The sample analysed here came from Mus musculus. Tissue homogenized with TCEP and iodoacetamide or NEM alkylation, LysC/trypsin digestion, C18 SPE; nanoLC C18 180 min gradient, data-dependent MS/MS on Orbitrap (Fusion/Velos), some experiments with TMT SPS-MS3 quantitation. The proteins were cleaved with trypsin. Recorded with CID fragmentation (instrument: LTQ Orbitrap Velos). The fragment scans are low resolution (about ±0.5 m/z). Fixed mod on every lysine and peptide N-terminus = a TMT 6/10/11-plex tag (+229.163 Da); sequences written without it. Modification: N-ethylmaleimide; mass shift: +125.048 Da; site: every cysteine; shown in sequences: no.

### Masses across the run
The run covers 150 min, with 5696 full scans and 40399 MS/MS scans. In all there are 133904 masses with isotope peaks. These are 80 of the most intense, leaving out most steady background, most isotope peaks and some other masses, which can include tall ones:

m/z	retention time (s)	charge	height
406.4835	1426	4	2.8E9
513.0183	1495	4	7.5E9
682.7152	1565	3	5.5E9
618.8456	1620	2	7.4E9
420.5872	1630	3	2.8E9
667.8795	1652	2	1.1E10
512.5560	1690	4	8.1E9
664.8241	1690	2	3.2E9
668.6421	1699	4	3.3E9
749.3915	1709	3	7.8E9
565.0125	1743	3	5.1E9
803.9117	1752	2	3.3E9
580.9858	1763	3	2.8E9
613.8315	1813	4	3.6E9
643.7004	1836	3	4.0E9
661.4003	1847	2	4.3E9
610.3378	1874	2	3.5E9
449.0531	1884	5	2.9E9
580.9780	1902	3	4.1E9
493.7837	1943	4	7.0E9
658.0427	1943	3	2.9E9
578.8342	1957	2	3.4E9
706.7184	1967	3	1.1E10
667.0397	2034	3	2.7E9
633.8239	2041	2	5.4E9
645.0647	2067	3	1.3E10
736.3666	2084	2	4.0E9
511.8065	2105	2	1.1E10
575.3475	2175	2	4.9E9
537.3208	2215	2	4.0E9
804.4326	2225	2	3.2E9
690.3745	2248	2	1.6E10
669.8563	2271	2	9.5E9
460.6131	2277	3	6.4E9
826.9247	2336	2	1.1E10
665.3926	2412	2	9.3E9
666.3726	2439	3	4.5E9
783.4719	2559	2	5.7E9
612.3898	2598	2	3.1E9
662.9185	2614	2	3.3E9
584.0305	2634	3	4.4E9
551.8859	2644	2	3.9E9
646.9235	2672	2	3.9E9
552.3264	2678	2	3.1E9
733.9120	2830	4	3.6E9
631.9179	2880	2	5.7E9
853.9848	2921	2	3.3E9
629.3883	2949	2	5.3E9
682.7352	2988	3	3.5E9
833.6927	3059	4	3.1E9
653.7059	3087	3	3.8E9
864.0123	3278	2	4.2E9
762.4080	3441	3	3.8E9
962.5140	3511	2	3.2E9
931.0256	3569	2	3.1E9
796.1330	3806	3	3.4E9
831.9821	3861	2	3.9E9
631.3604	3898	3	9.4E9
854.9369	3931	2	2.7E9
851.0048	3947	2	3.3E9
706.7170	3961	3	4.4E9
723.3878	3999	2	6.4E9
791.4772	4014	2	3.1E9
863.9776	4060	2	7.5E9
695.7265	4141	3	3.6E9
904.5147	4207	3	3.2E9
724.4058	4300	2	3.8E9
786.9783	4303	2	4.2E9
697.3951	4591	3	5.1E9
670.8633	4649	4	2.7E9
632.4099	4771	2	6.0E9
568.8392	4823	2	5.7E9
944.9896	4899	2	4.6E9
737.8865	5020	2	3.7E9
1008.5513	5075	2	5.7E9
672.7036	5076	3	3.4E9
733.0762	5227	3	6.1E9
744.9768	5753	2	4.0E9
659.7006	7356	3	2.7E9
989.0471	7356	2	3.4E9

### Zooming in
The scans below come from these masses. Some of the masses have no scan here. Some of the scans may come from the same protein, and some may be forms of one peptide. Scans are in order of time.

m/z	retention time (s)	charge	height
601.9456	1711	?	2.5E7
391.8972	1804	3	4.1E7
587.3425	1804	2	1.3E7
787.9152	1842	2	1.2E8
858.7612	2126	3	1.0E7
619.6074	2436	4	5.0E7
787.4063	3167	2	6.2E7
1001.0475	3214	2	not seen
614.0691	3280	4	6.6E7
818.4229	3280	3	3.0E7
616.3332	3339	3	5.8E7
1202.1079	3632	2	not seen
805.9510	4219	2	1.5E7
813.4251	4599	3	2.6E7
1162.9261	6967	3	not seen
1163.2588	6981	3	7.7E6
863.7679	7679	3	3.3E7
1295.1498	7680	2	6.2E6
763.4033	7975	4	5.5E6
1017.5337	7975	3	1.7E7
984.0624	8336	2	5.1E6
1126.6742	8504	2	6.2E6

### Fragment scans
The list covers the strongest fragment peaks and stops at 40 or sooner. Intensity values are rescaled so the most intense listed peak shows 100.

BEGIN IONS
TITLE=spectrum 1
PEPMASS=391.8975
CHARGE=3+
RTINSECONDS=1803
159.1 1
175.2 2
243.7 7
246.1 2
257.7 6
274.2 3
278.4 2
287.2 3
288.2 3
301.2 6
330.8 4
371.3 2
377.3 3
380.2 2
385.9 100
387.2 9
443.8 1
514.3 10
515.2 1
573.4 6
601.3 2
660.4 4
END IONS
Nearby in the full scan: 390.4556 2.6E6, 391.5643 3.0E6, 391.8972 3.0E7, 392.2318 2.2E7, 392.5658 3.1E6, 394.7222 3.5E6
Matched peaks: 175.2 = y1 +R, 287.2 = y4++ +WVL, 660.4 = y5 +S, 330.8 = y5++, 377.3 = b1 +F, 514.3 = b2 +H, 257.7 = b2++, 601.3 = b3 +S, 301.2 = b3++, 385.9 = parent-H2O+++, 159.1 = Imm-W, 515.2 = b2 isotope
First choice: FHSWVLR (99%)
Protein: Lysosomal cobalamin transporter ABCD4 (Abcd4, O89016)

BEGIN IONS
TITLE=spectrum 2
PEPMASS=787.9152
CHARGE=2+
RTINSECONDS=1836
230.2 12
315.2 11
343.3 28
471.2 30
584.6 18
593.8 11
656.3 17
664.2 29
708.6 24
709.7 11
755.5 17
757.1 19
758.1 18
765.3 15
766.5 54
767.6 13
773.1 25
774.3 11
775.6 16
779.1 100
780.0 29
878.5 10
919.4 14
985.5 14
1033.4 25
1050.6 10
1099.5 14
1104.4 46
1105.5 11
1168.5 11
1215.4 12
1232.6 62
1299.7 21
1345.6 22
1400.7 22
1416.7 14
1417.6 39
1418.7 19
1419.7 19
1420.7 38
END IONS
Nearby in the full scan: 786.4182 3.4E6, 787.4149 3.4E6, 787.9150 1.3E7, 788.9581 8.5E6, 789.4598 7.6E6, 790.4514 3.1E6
Matched peaks: 919.4 = y7, 1033.4 = y8 +N, 1104.4 = y9 +A, 1232.6 = y10 +Q, 343.3 = b1 +L, 471.2 = b2 +Q, 656.3 = b4 +AN, 985.5 = b6 +CT, 1099.5 = b7 +N, 1299.7 = b9 +SI, 1400.7 = b10 +T, 1215.4 = y10-NH3, 1168.5 = b8-H2O, 315.2 = a1, 779.1 = parent-H2O++, 1105.5 = y9 isotope
First choice: LQANCTNSITR (99%)
Protein: Transmembrane protein 120A (Tmem120a, Q8C1E7)

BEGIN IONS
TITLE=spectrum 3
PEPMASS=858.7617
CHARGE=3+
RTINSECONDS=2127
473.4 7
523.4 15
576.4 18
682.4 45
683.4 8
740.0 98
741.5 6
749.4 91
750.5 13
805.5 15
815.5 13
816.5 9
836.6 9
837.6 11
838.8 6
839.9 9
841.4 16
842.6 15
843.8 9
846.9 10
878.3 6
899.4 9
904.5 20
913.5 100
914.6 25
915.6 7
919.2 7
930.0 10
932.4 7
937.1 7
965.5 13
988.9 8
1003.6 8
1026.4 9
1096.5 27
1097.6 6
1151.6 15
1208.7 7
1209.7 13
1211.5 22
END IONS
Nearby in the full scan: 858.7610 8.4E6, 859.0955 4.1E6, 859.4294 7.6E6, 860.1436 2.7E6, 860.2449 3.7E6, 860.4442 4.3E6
Matched peaks: 523.4 = y2 +FK, 749.4 = y4 +PE, 878.3 = y5 +E, 965.5 = y6 +S, 1096.5 = y7 +M, 1211.5 = y8 +D, 473.4 = b2 +RS, 1151.6 = b8, 576.4 = b8++, 682.4 = b10++ +PD, 740.0 = b11++ +D, 805.5 = b12++ +M, 913.5 = b14++ +SE, 1026.4 = b16++ +PE, 839.9 = b13-H2O++, 904.5 = b14-H2O++, 750.5 = y4 isotope, 1097.6 = y7 isotope
First choice: RSQSTTFNPDDMSEPEFK (99%)
Protein: Liprin-beta-1 (Ppfibp1, Q8C8U0)

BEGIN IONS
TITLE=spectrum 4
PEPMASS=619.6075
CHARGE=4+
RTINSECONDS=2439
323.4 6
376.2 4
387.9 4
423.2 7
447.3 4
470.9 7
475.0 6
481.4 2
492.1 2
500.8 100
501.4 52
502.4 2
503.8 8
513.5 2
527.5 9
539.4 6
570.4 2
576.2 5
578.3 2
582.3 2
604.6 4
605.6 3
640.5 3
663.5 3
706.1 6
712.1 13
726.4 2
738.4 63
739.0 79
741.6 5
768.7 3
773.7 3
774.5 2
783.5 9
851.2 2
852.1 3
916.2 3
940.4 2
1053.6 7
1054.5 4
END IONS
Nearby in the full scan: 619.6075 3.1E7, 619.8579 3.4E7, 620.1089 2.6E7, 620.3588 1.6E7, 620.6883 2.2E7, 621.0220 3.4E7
Matched peaks: 376.2 = y1 +K, 323.4 = y3++ +IR, 387.9 = y4++ +E, 500.8 = y6++ +PE, 663.5 = y9++ +PLD, 712.1 = y10++ +P, 768.7 = y11++ +L, 940.4 = b6, 470.9 = b6++, 1053.6 = b7 +L, 527.5 = b7++, 738.4 = b11++, 916.2 = b14++ +PEE, 783.5 = a5, 1054.5 = b7 isotope
First choice: RAPEQELPPLDPEEIRK (90%)
Protein: Ribonucleoprotein PTB-binding 1 (Raver1, Q9CW46)

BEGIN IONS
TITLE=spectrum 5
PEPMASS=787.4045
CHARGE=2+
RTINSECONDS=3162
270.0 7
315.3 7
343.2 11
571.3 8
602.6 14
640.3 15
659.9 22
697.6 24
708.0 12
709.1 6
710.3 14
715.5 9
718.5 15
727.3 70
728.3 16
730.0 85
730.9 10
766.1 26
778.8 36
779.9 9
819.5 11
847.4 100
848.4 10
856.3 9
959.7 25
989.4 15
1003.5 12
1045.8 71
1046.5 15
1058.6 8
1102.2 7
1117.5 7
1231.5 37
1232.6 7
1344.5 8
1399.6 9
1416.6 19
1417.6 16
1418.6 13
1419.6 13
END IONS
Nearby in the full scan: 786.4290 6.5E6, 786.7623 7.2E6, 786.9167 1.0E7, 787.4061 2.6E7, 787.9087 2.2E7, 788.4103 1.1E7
Matched peaks: 727.3 = y5, 856.3 = y6 +E, 1003.5 = y7 +F, 1117.5 = y8 +N, 1231.5 = y9 +N, 343.2 = b1 +I, 571.3 = b3 +NN, 718.5 = b4 +F, 847.4 = b5 +E, 1058.6 = b7 +PN, 1399.6 = b9 +CL, 270.0 = y2-H2O, 710.3 = y5-NH3, 315.3 = a1, 778.8 = parent-H2O++, 728.3 = y5 isotope, 848.4 = b5 isotope, 1232.6 = y9 isotope
First choice: INNFEPNCLR (99%)
Protein: Liprin-beta-1 (Ppfibp1, Q8C8U0)

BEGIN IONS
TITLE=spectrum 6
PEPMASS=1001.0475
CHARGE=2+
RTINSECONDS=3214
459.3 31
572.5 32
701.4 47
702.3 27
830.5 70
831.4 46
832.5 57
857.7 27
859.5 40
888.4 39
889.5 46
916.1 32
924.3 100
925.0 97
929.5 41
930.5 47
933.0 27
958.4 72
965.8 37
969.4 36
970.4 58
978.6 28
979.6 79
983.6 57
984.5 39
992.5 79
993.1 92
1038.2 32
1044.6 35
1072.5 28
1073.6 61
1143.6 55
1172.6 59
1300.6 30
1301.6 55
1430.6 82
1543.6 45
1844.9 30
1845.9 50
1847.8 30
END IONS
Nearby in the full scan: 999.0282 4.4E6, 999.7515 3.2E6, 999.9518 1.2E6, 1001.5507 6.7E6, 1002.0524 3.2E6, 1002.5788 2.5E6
Matched peaks: 859.5 = y8, 958.4 = y9 +V, 1072.5 = y10 +N, 1300.6 = y12 +EV, 459.3 = b2 +TQ, 572.5 = b3 +I, 701.4 = b4 +E, 830.5 = b5 +E, 929.5 = b6 +V, 702.3 = b4 isotope, 831.4 = b5 isotope
First choice: TQIEEVNVGGTENILR (90%)
Protein: Short-chain dehydrogenase/reductase family 42E member 1 (Sdr42e1, Q9D665)

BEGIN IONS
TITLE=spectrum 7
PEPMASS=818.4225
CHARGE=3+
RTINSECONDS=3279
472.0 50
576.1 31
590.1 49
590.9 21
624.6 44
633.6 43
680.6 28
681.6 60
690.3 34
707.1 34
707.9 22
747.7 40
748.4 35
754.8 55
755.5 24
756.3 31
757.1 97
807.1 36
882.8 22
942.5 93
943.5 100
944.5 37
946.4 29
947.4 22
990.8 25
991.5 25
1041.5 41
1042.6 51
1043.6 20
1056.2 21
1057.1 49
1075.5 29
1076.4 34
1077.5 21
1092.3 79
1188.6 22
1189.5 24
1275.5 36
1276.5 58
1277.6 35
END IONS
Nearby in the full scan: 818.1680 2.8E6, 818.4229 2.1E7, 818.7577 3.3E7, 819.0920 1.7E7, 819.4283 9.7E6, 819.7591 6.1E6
Matched peaks: 690.3 = y6, 946.4 = y8 +QQ, 1075.5 = y9 +E, 1188.6 = y10 +L, 1275.5 = y11 +S, 707.1 = y12++ +H, 756.3 = y13++ +V, 942.5 = b6, 1041.5 = b7 +V, 590.1 = b8++ +H, 633.6 = b9++ +S, 754.8 = b11++ +LE, 882.8 = b13++ +QQ, 990.8 = b15++ +SE, 1056.2 = b16++ +M, 472.0 = b6++ or y12+++, 680.6 = b4 or b10-H2O++, 947.4 = y8 isotope
First choice: VTHLFDVHSLEQQSEMAPR (99%)
Protein: Ubiquitin carboxyl-terminal hydrolase 30 (Usp30, Q3UN04)

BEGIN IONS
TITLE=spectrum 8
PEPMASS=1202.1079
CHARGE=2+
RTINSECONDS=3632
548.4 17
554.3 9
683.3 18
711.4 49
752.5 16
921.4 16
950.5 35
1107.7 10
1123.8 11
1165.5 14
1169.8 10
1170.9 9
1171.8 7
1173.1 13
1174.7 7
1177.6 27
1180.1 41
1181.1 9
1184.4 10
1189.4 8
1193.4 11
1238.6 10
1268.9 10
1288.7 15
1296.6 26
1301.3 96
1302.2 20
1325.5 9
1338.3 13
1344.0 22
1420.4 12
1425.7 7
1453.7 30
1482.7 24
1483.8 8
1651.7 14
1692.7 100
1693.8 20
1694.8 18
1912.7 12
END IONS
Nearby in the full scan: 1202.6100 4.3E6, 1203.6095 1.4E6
Matched peaks: 554.3 = y6, 752.5 = y8 +PT, 950.5 = y10 +PT, 1165.5 = y12 +SQ, 1296.6 = y13 +M, 1482.7 = y15 +GE, 1692.7 = y17 +PL, 1912.7 = y19 +GY, 548.4 = b3 +NFG, 711.4 = b4 +Y, 921.4 = b6 +PL, 1107.7 = b8 +GE, 1238.6 = b9 +M, 1325.5 = b10 +S, 1453.7 = b11 +Q, 1651.7 = b13 +PT, 683.3 = a4, 1483.8 = y15 isotope, 1693.8 = y17 isotope
First choice: NFGYPLGEMSQPTPTPAPGGR (99%)
Protein: TGF-beta-activated kinase 1 and MAP3K7-binding protein 1 (Tab1, Q8CF89)

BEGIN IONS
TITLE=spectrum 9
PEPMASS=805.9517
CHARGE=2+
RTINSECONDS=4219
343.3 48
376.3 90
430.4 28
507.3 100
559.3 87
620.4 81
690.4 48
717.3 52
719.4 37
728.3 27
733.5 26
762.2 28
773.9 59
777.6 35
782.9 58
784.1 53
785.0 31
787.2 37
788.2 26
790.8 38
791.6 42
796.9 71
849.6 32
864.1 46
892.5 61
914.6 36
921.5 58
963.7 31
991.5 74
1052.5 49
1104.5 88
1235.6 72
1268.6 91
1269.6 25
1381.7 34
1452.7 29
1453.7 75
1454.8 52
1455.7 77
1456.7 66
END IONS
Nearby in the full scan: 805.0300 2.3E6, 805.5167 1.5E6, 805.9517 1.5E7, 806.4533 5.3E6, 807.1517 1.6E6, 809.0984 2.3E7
Matched peaks: 376.3 = y1 +K, 507.3 = y2 +M, 620.4 = y3 +L, 719.4 = y4 +V, 921.5 = y6 +DS, 1052.5 = y7 +M, 1268.6 = y9 +SE, 343.3 = b1 +L, 430.4 = b2 +S, 559.3 = b3 +E, 690.4 = b4 +M, 892.5 = b6 +DS, 991.5 = b7 +V, 1104.5 = b8 +L, 1235.6 = b9 +M, 796.9 = parent-H2O++, 1269.6 = y9 isotope
First choice: LSEMDSVLMK (98%)
Protein: Phosphatidylinositol glycan anchor biosynthesis, class G (Pigg, D3Z3Y1)

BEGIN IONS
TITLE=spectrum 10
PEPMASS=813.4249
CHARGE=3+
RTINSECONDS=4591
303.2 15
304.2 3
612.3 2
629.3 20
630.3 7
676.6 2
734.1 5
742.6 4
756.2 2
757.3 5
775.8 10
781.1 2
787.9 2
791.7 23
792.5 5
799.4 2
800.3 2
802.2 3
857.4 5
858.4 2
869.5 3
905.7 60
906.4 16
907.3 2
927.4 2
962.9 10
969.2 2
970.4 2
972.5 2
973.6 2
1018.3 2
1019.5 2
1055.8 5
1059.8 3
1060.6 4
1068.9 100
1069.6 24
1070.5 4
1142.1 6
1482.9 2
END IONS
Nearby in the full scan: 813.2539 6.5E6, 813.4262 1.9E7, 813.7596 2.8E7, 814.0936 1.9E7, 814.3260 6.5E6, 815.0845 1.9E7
Matched peaks: 303.2 = y2 +QR, 629.3 = y5 +NPD, 857.4 = y7 +ID, 972.5 = y8 +D, 1055.8 = y17++, 756.2 = b4, 869.5 = b5 +L, 676.6 = b9++, 734.1 = b10++ +D, 791.7 = b11++ +D, 905.7 = b13++ +ID, 962.9 = b14++ +N, 1068.9 = b16++ +PD, 1069.6 = y9-H2O, 630.3 = y5 isotope, 858.4 = y7 isotope
First choice: VYYTLNVLRDDIDNPDQR (99%)
Protein: Lysosomal cobalamin transporter ABCD4 (Abcd4, O89016)

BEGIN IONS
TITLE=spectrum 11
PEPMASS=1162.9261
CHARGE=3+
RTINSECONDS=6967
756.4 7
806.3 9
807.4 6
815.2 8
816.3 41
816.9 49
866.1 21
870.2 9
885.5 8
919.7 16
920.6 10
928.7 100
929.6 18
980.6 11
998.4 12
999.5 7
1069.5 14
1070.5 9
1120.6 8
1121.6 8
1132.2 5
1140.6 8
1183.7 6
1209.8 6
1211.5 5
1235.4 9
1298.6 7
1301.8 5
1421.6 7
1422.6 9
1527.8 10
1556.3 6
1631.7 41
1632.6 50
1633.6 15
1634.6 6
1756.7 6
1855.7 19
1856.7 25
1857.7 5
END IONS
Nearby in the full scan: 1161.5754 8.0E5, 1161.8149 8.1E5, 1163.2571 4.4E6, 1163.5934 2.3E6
Matched peaks: 806.3 = y4, 1120.6 = y6 +WQ, 1235.4 = y7 +D, 1421.6 = y9 +GE, 1631.7 = y11 +PL, 816.3 = y11++, 866.1 = y12++ +V, 980.6 = y14++ +TQ, 1209.8 = y18++, 1301.8 = y20++ +LA, 1422.6 = y22++ +LE, 756.4 = b5, 885.5 = b6 +E, 998.4 = b7 +L, 1069.5 = b8 +A, 1298.6 = b10 +DN, 1527.8 = b12 +TQ, 815.2 = b13++ +T, 1756.7 = b14 +Q, 1855.7 = b15 +V, 928.7 = b15++, 1556.3 = b25++, 870.2 = b14-H2O++, 919.7 = b15-H2O++, 999.5 = b7 isotope, 1070.5 = b8 isotope, 1632.6 = y11 isotope, 1856.7 = b15 isotope
First choice: DGQILELADNTQTQVPLGEDWQDEWK (99%)
Protein: Tyrosine-protein kinase receptor UFO (Axl, Q00993)

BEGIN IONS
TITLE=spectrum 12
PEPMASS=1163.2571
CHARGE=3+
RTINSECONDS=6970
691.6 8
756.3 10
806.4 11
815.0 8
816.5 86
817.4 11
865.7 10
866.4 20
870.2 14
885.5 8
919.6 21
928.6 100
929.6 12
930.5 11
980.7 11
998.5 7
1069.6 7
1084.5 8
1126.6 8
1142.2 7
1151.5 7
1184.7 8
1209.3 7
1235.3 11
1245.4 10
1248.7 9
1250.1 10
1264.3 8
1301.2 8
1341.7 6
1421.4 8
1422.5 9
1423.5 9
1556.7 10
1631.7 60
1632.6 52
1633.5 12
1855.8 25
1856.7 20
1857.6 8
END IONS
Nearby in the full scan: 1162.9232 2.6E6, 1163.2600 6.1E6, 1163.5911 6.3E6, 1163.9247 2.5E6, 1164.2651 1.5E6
Matched peaks: 806.4 = y4, 1235.3 = y7 +DWQ, 1421.4 = y9 +GE, 1631.7 = y11 +PL, 816.5 = y11++, 865.7 = y12++ +V, 980.7 = y14++ +TQ, 1209.3 = y18++, 1245.4 = y19++ +A, 1422.5 = y22++ +LEL, 756.3 = b5, 885.5 = b6 +E, 998.5 = b7 +L, 1069.6 = b8 +A, 815.0 = b13++, 1855.8 = b15 +QV, 928.6 = b15++, 1126.6 = b19++, 1556.7 = b25++, 919.6 = b15-H2O++, 1632.6 = y11 isotope, 1856.7 = b15 isotope
First choice: DGQILELADNTQTQVPLGEDWQDEWK at M+1 (90%) or DGQILELADNTQTQVPLGEDWQ(deam)DEWK (5%)
The 1 Da shift has two readings: isotope or deamidation.
Protein: Tyrosine-protein kinase receptor UFO (Axl, Q00993)

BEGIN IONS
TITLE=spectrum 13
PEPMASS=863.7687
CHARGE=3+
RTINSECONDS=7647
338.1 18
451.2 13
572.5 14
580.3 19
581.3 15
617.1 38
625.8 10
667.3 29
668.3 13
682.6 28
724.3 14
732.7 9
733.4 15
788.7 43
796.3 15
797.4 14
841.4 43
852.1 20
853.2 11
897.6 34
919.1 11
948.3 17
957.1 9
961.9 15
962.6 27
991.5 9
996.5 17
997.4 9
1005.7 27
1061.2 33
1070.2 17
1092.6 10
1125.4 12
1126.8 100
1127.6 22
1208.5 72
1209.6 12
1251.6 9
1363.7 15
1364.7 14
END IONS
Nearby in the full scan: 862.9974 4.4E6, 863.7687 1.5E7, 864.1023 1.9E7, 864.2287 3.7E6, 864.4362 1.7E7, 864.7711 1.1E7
Matched peaks: 338.1 = y2 +YR, 451.2 = y3 +L, 580.3 = y4 +E, 667.3 = y5 +S, 796.3 = y6 +E, 996.5 = y8 +EA, 1125.4 = y9 +E, 991.5 = b7, 1092.6 = b8 +T, 625.8 = b10++ +SA, 1363.7 = b11 +L, 682.6 = b11++, 732.7 = b12++ +T, 897.6 = b15++ +EEA, 961.9 = b16++ +E, 1005.7 = b17++ +S, 1070.2 = b18++ +E, 1126.8 = b19++ +L, 1208.5 = b20++ +Y, 617.1 = b10-H2O++, 788.7 = b13-H2O++, 1061.2 = b18-H2O++, 668.3 = y5 isotope, 997.4 = y8 isotope, 1364.7 = b11 isotope
First choice: YAVLDEATSALTEEAESELYR (99%)
Protein: Lysosomal cobalamin transporter ABCD4 (Abcd4, O89016)

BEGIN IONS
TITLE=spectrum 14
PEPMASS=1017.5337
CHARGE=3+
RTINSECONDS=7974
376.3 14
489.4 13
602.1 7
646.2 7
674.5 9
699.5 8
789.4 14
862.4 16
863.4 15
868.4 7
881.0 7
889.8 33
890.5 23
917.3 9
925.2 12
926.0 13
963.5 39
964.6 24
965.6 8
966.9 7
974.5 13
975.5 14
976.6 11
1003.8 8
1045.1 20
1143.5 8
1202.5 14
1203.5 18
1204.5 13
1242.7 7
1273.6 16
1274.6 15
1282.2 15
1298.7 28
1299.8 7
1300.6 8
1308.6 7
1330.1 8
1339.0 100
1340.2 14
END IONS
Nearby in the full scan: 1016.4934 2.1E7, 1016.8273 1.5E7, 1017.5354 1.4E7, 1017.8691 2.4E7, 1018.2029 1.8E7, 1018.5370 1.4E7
Matched peaks: 376.3 = y1 +K, 489.4 = y2 +L, 674.5 = y4 +GQ, 789.4 = y5 +D, 974.5 = y7 +GQ, 1202.5 = y8 +C, 1273.6 = y9 +A, 699.5 = b5, 862.4 = b6 +Y, 963.5 = b7 +T, 1308.6 = b10 +PTF, 889.8 = b13++ +CQL, 925.2 = b14++ +A, 964.6 = b7 isotope, 1274.6 = y9 isotope
First choice: ALSVVYTPTFCQLACGQDGQLK (99%)
Protein: Ribonucleoprotein PTB-binding 1 (Raver1, Q9CW46)

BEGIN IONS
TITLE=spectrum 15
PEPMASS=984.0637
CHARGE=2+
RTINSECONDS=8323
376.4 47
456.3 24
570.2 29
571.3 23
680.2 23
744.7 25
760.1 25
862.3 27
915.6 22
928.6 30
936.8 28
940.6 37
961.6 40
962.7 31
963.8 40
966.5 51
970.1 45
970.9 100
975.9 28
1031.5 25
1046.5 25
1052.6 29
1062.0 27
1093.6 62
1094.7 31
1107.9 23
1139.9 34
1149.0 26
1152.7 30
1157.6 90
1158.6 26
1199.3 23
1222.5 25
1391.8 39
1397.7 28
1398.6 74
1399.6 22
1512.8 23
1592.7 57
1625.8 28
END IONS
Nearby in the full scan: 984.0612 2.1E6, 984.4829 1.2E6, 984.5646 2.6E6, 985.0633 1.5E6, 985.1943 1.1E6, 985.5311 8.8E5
Matched peaks: 376.4 = y1 +K, 1397.7 = y10, 456.3 = b2 +IL, 570.2 = b3 +N, 961.6 = b6 +PFF, 975.9 = parent-NH3++, 962.7 = b6 isotope
First choice: ILNPFFMEIAADK (50%) or anything else (50%)
Protein: CMP-N-acetylneuraminate-beta-galactosamide-alpha-2,3-sialyltransferase 4 (St3gal4, Q91Y74), if the peptide is right

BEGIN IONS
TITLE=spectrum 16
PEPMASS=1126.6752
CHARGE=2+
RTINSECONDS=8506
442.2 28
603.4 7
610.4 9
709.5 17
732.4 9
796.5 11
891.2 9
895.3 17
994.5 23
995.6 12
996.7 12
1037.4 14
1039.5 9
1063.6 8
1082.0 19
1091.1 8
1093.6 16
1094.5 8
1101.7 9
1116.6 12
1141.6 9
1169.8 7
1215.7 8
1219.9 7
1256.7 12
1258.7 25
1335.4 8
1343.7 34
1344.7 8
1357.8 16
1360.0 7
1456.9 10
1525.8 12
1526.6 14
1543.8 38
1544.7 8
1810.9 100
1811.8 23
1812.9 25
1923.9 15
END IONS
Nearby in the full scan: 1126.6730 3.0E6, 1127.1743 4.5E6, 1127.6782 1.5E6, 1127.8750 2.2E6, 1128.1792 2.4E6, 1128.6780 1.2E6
Matched peaks: 603.4 = y3 +NLK, 732.4 = y4 +E, 895.3 = y5 +Y, 994.5 = y6 +V, 1093.6 = y7 +V, 1256.7 = y8 +Y, 1343.7 = y9 +S, 1456.9 = y10 +I, 1543.8 = y11 +S, 1810.9 = y14 +PAV, 442.2 = b2 +VI, 610.4 = b4 +PA, 709.5 = b5 +V, 796.5 = b6 +S, 996.7 = b8 +IS, 1258.7 = b10 +YV, 1357.8 = b11 +V, 1525.8 = y11-H2O, 1141.6 = b9-H2O, 995.6 = y6 isotope, 1094.5 = y7 isotope, 1344.7 = y9 isotope, 1544.7 = y11 isotope, 1811.8 = y14 isotope
First choice: VIPAVSISYVVYENLK (99%)
Protein: Mitochondrial adenyl nucleotide antiporter SLC25A25 (Slc25a25, A2ASZ8)

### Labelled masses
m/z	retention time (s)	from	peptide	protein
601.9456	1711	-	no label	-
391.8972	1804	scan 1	FHSWVLR	Abcd4
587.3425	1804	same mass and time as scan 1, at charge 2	FHSWVLR	Abcd4
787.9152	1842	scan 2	LQANCTNSITR	Tmem120a
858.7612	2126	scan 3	RSQSTTFNPDDMSEPEFK	Ppfibp1
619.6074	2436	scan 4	RAPEQELPPLDPEEIRK	Raver1
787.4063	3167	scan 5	INNFEPNCLR	Ppfibp1
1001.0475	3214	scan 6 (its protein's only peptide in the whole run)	TQIEEVNVGGTENILR	Sdr42e1 (rests on one peptide)
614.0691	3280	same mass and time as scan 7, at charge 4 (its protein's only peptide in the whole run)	VTHLFDVHSLEQQSEMAPR	Usp30 (rests on one peptide)
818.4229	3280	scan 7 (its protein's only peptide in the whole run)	VTHLFDVHSLEQQSEMAPR	Usp30 (rests on one peptide)
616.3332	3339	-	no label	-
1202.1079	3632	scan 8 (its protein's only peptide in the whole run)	NFGYPLGEMSQPTPTPAPGGR	Tab1 (rests on one peptide)
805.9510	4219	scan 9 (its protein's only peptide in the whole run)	LSEMDSVLMK	Pigg (rests on one peptide)
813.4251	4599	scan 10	VYYTLNVLRDDIDNPDQR	Abcd4
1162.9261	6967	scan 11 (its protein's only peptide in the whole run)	DGQILELADNTQTQVPLGEDWQDEWK	Axl (rests on one peptide)
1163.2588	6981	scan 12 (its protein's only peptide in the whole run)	DGQILELADNTQTQVPLGEDWQDEWK at M+1	Axl (rests on one peptide)
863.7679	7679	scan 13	YAVLDEATSALTEEAESELYR	Abcd4
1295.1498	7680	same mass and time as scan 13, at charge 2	YAVLDEATSALTEEAESELYR	Abcd4
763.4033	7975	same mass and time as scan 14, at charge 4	ALSVVYTPTFCQLACGQDGQLK	Raver1
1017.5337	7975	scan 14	ALSVVYTPTFCQLACGQDGQLK	Raver1
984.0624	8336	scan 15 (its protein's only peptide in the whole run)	ILNPFFMEIAADK (uncertain)	St3gal4, if the peptide is right (rests on one peptide)
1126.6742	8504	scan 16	VIPAVSISYVVYENLK	Slc25a25

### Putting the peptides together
- Scans 1, 10 and 13: 3 peptides of Lysosomal cobalamin transporter ABCD4 (Abcd4, O89016). These scans cover residues 128-145, 544-564 and 585-591 of its 606 residues.
- Scans 3 and 5: 2 peptides of Liprin-beta-1 (Ppfibp1, Q8C8U0). These scans cover residues 557-574 and 740-749 of its 969 residues.
- Scans 4 and 14: 2 peptides of Ribonucleoprotein PTB-binding 1 (Raver1, Q9CW46). These scans cover residues 30-46 and 241-262 of its 748 residues.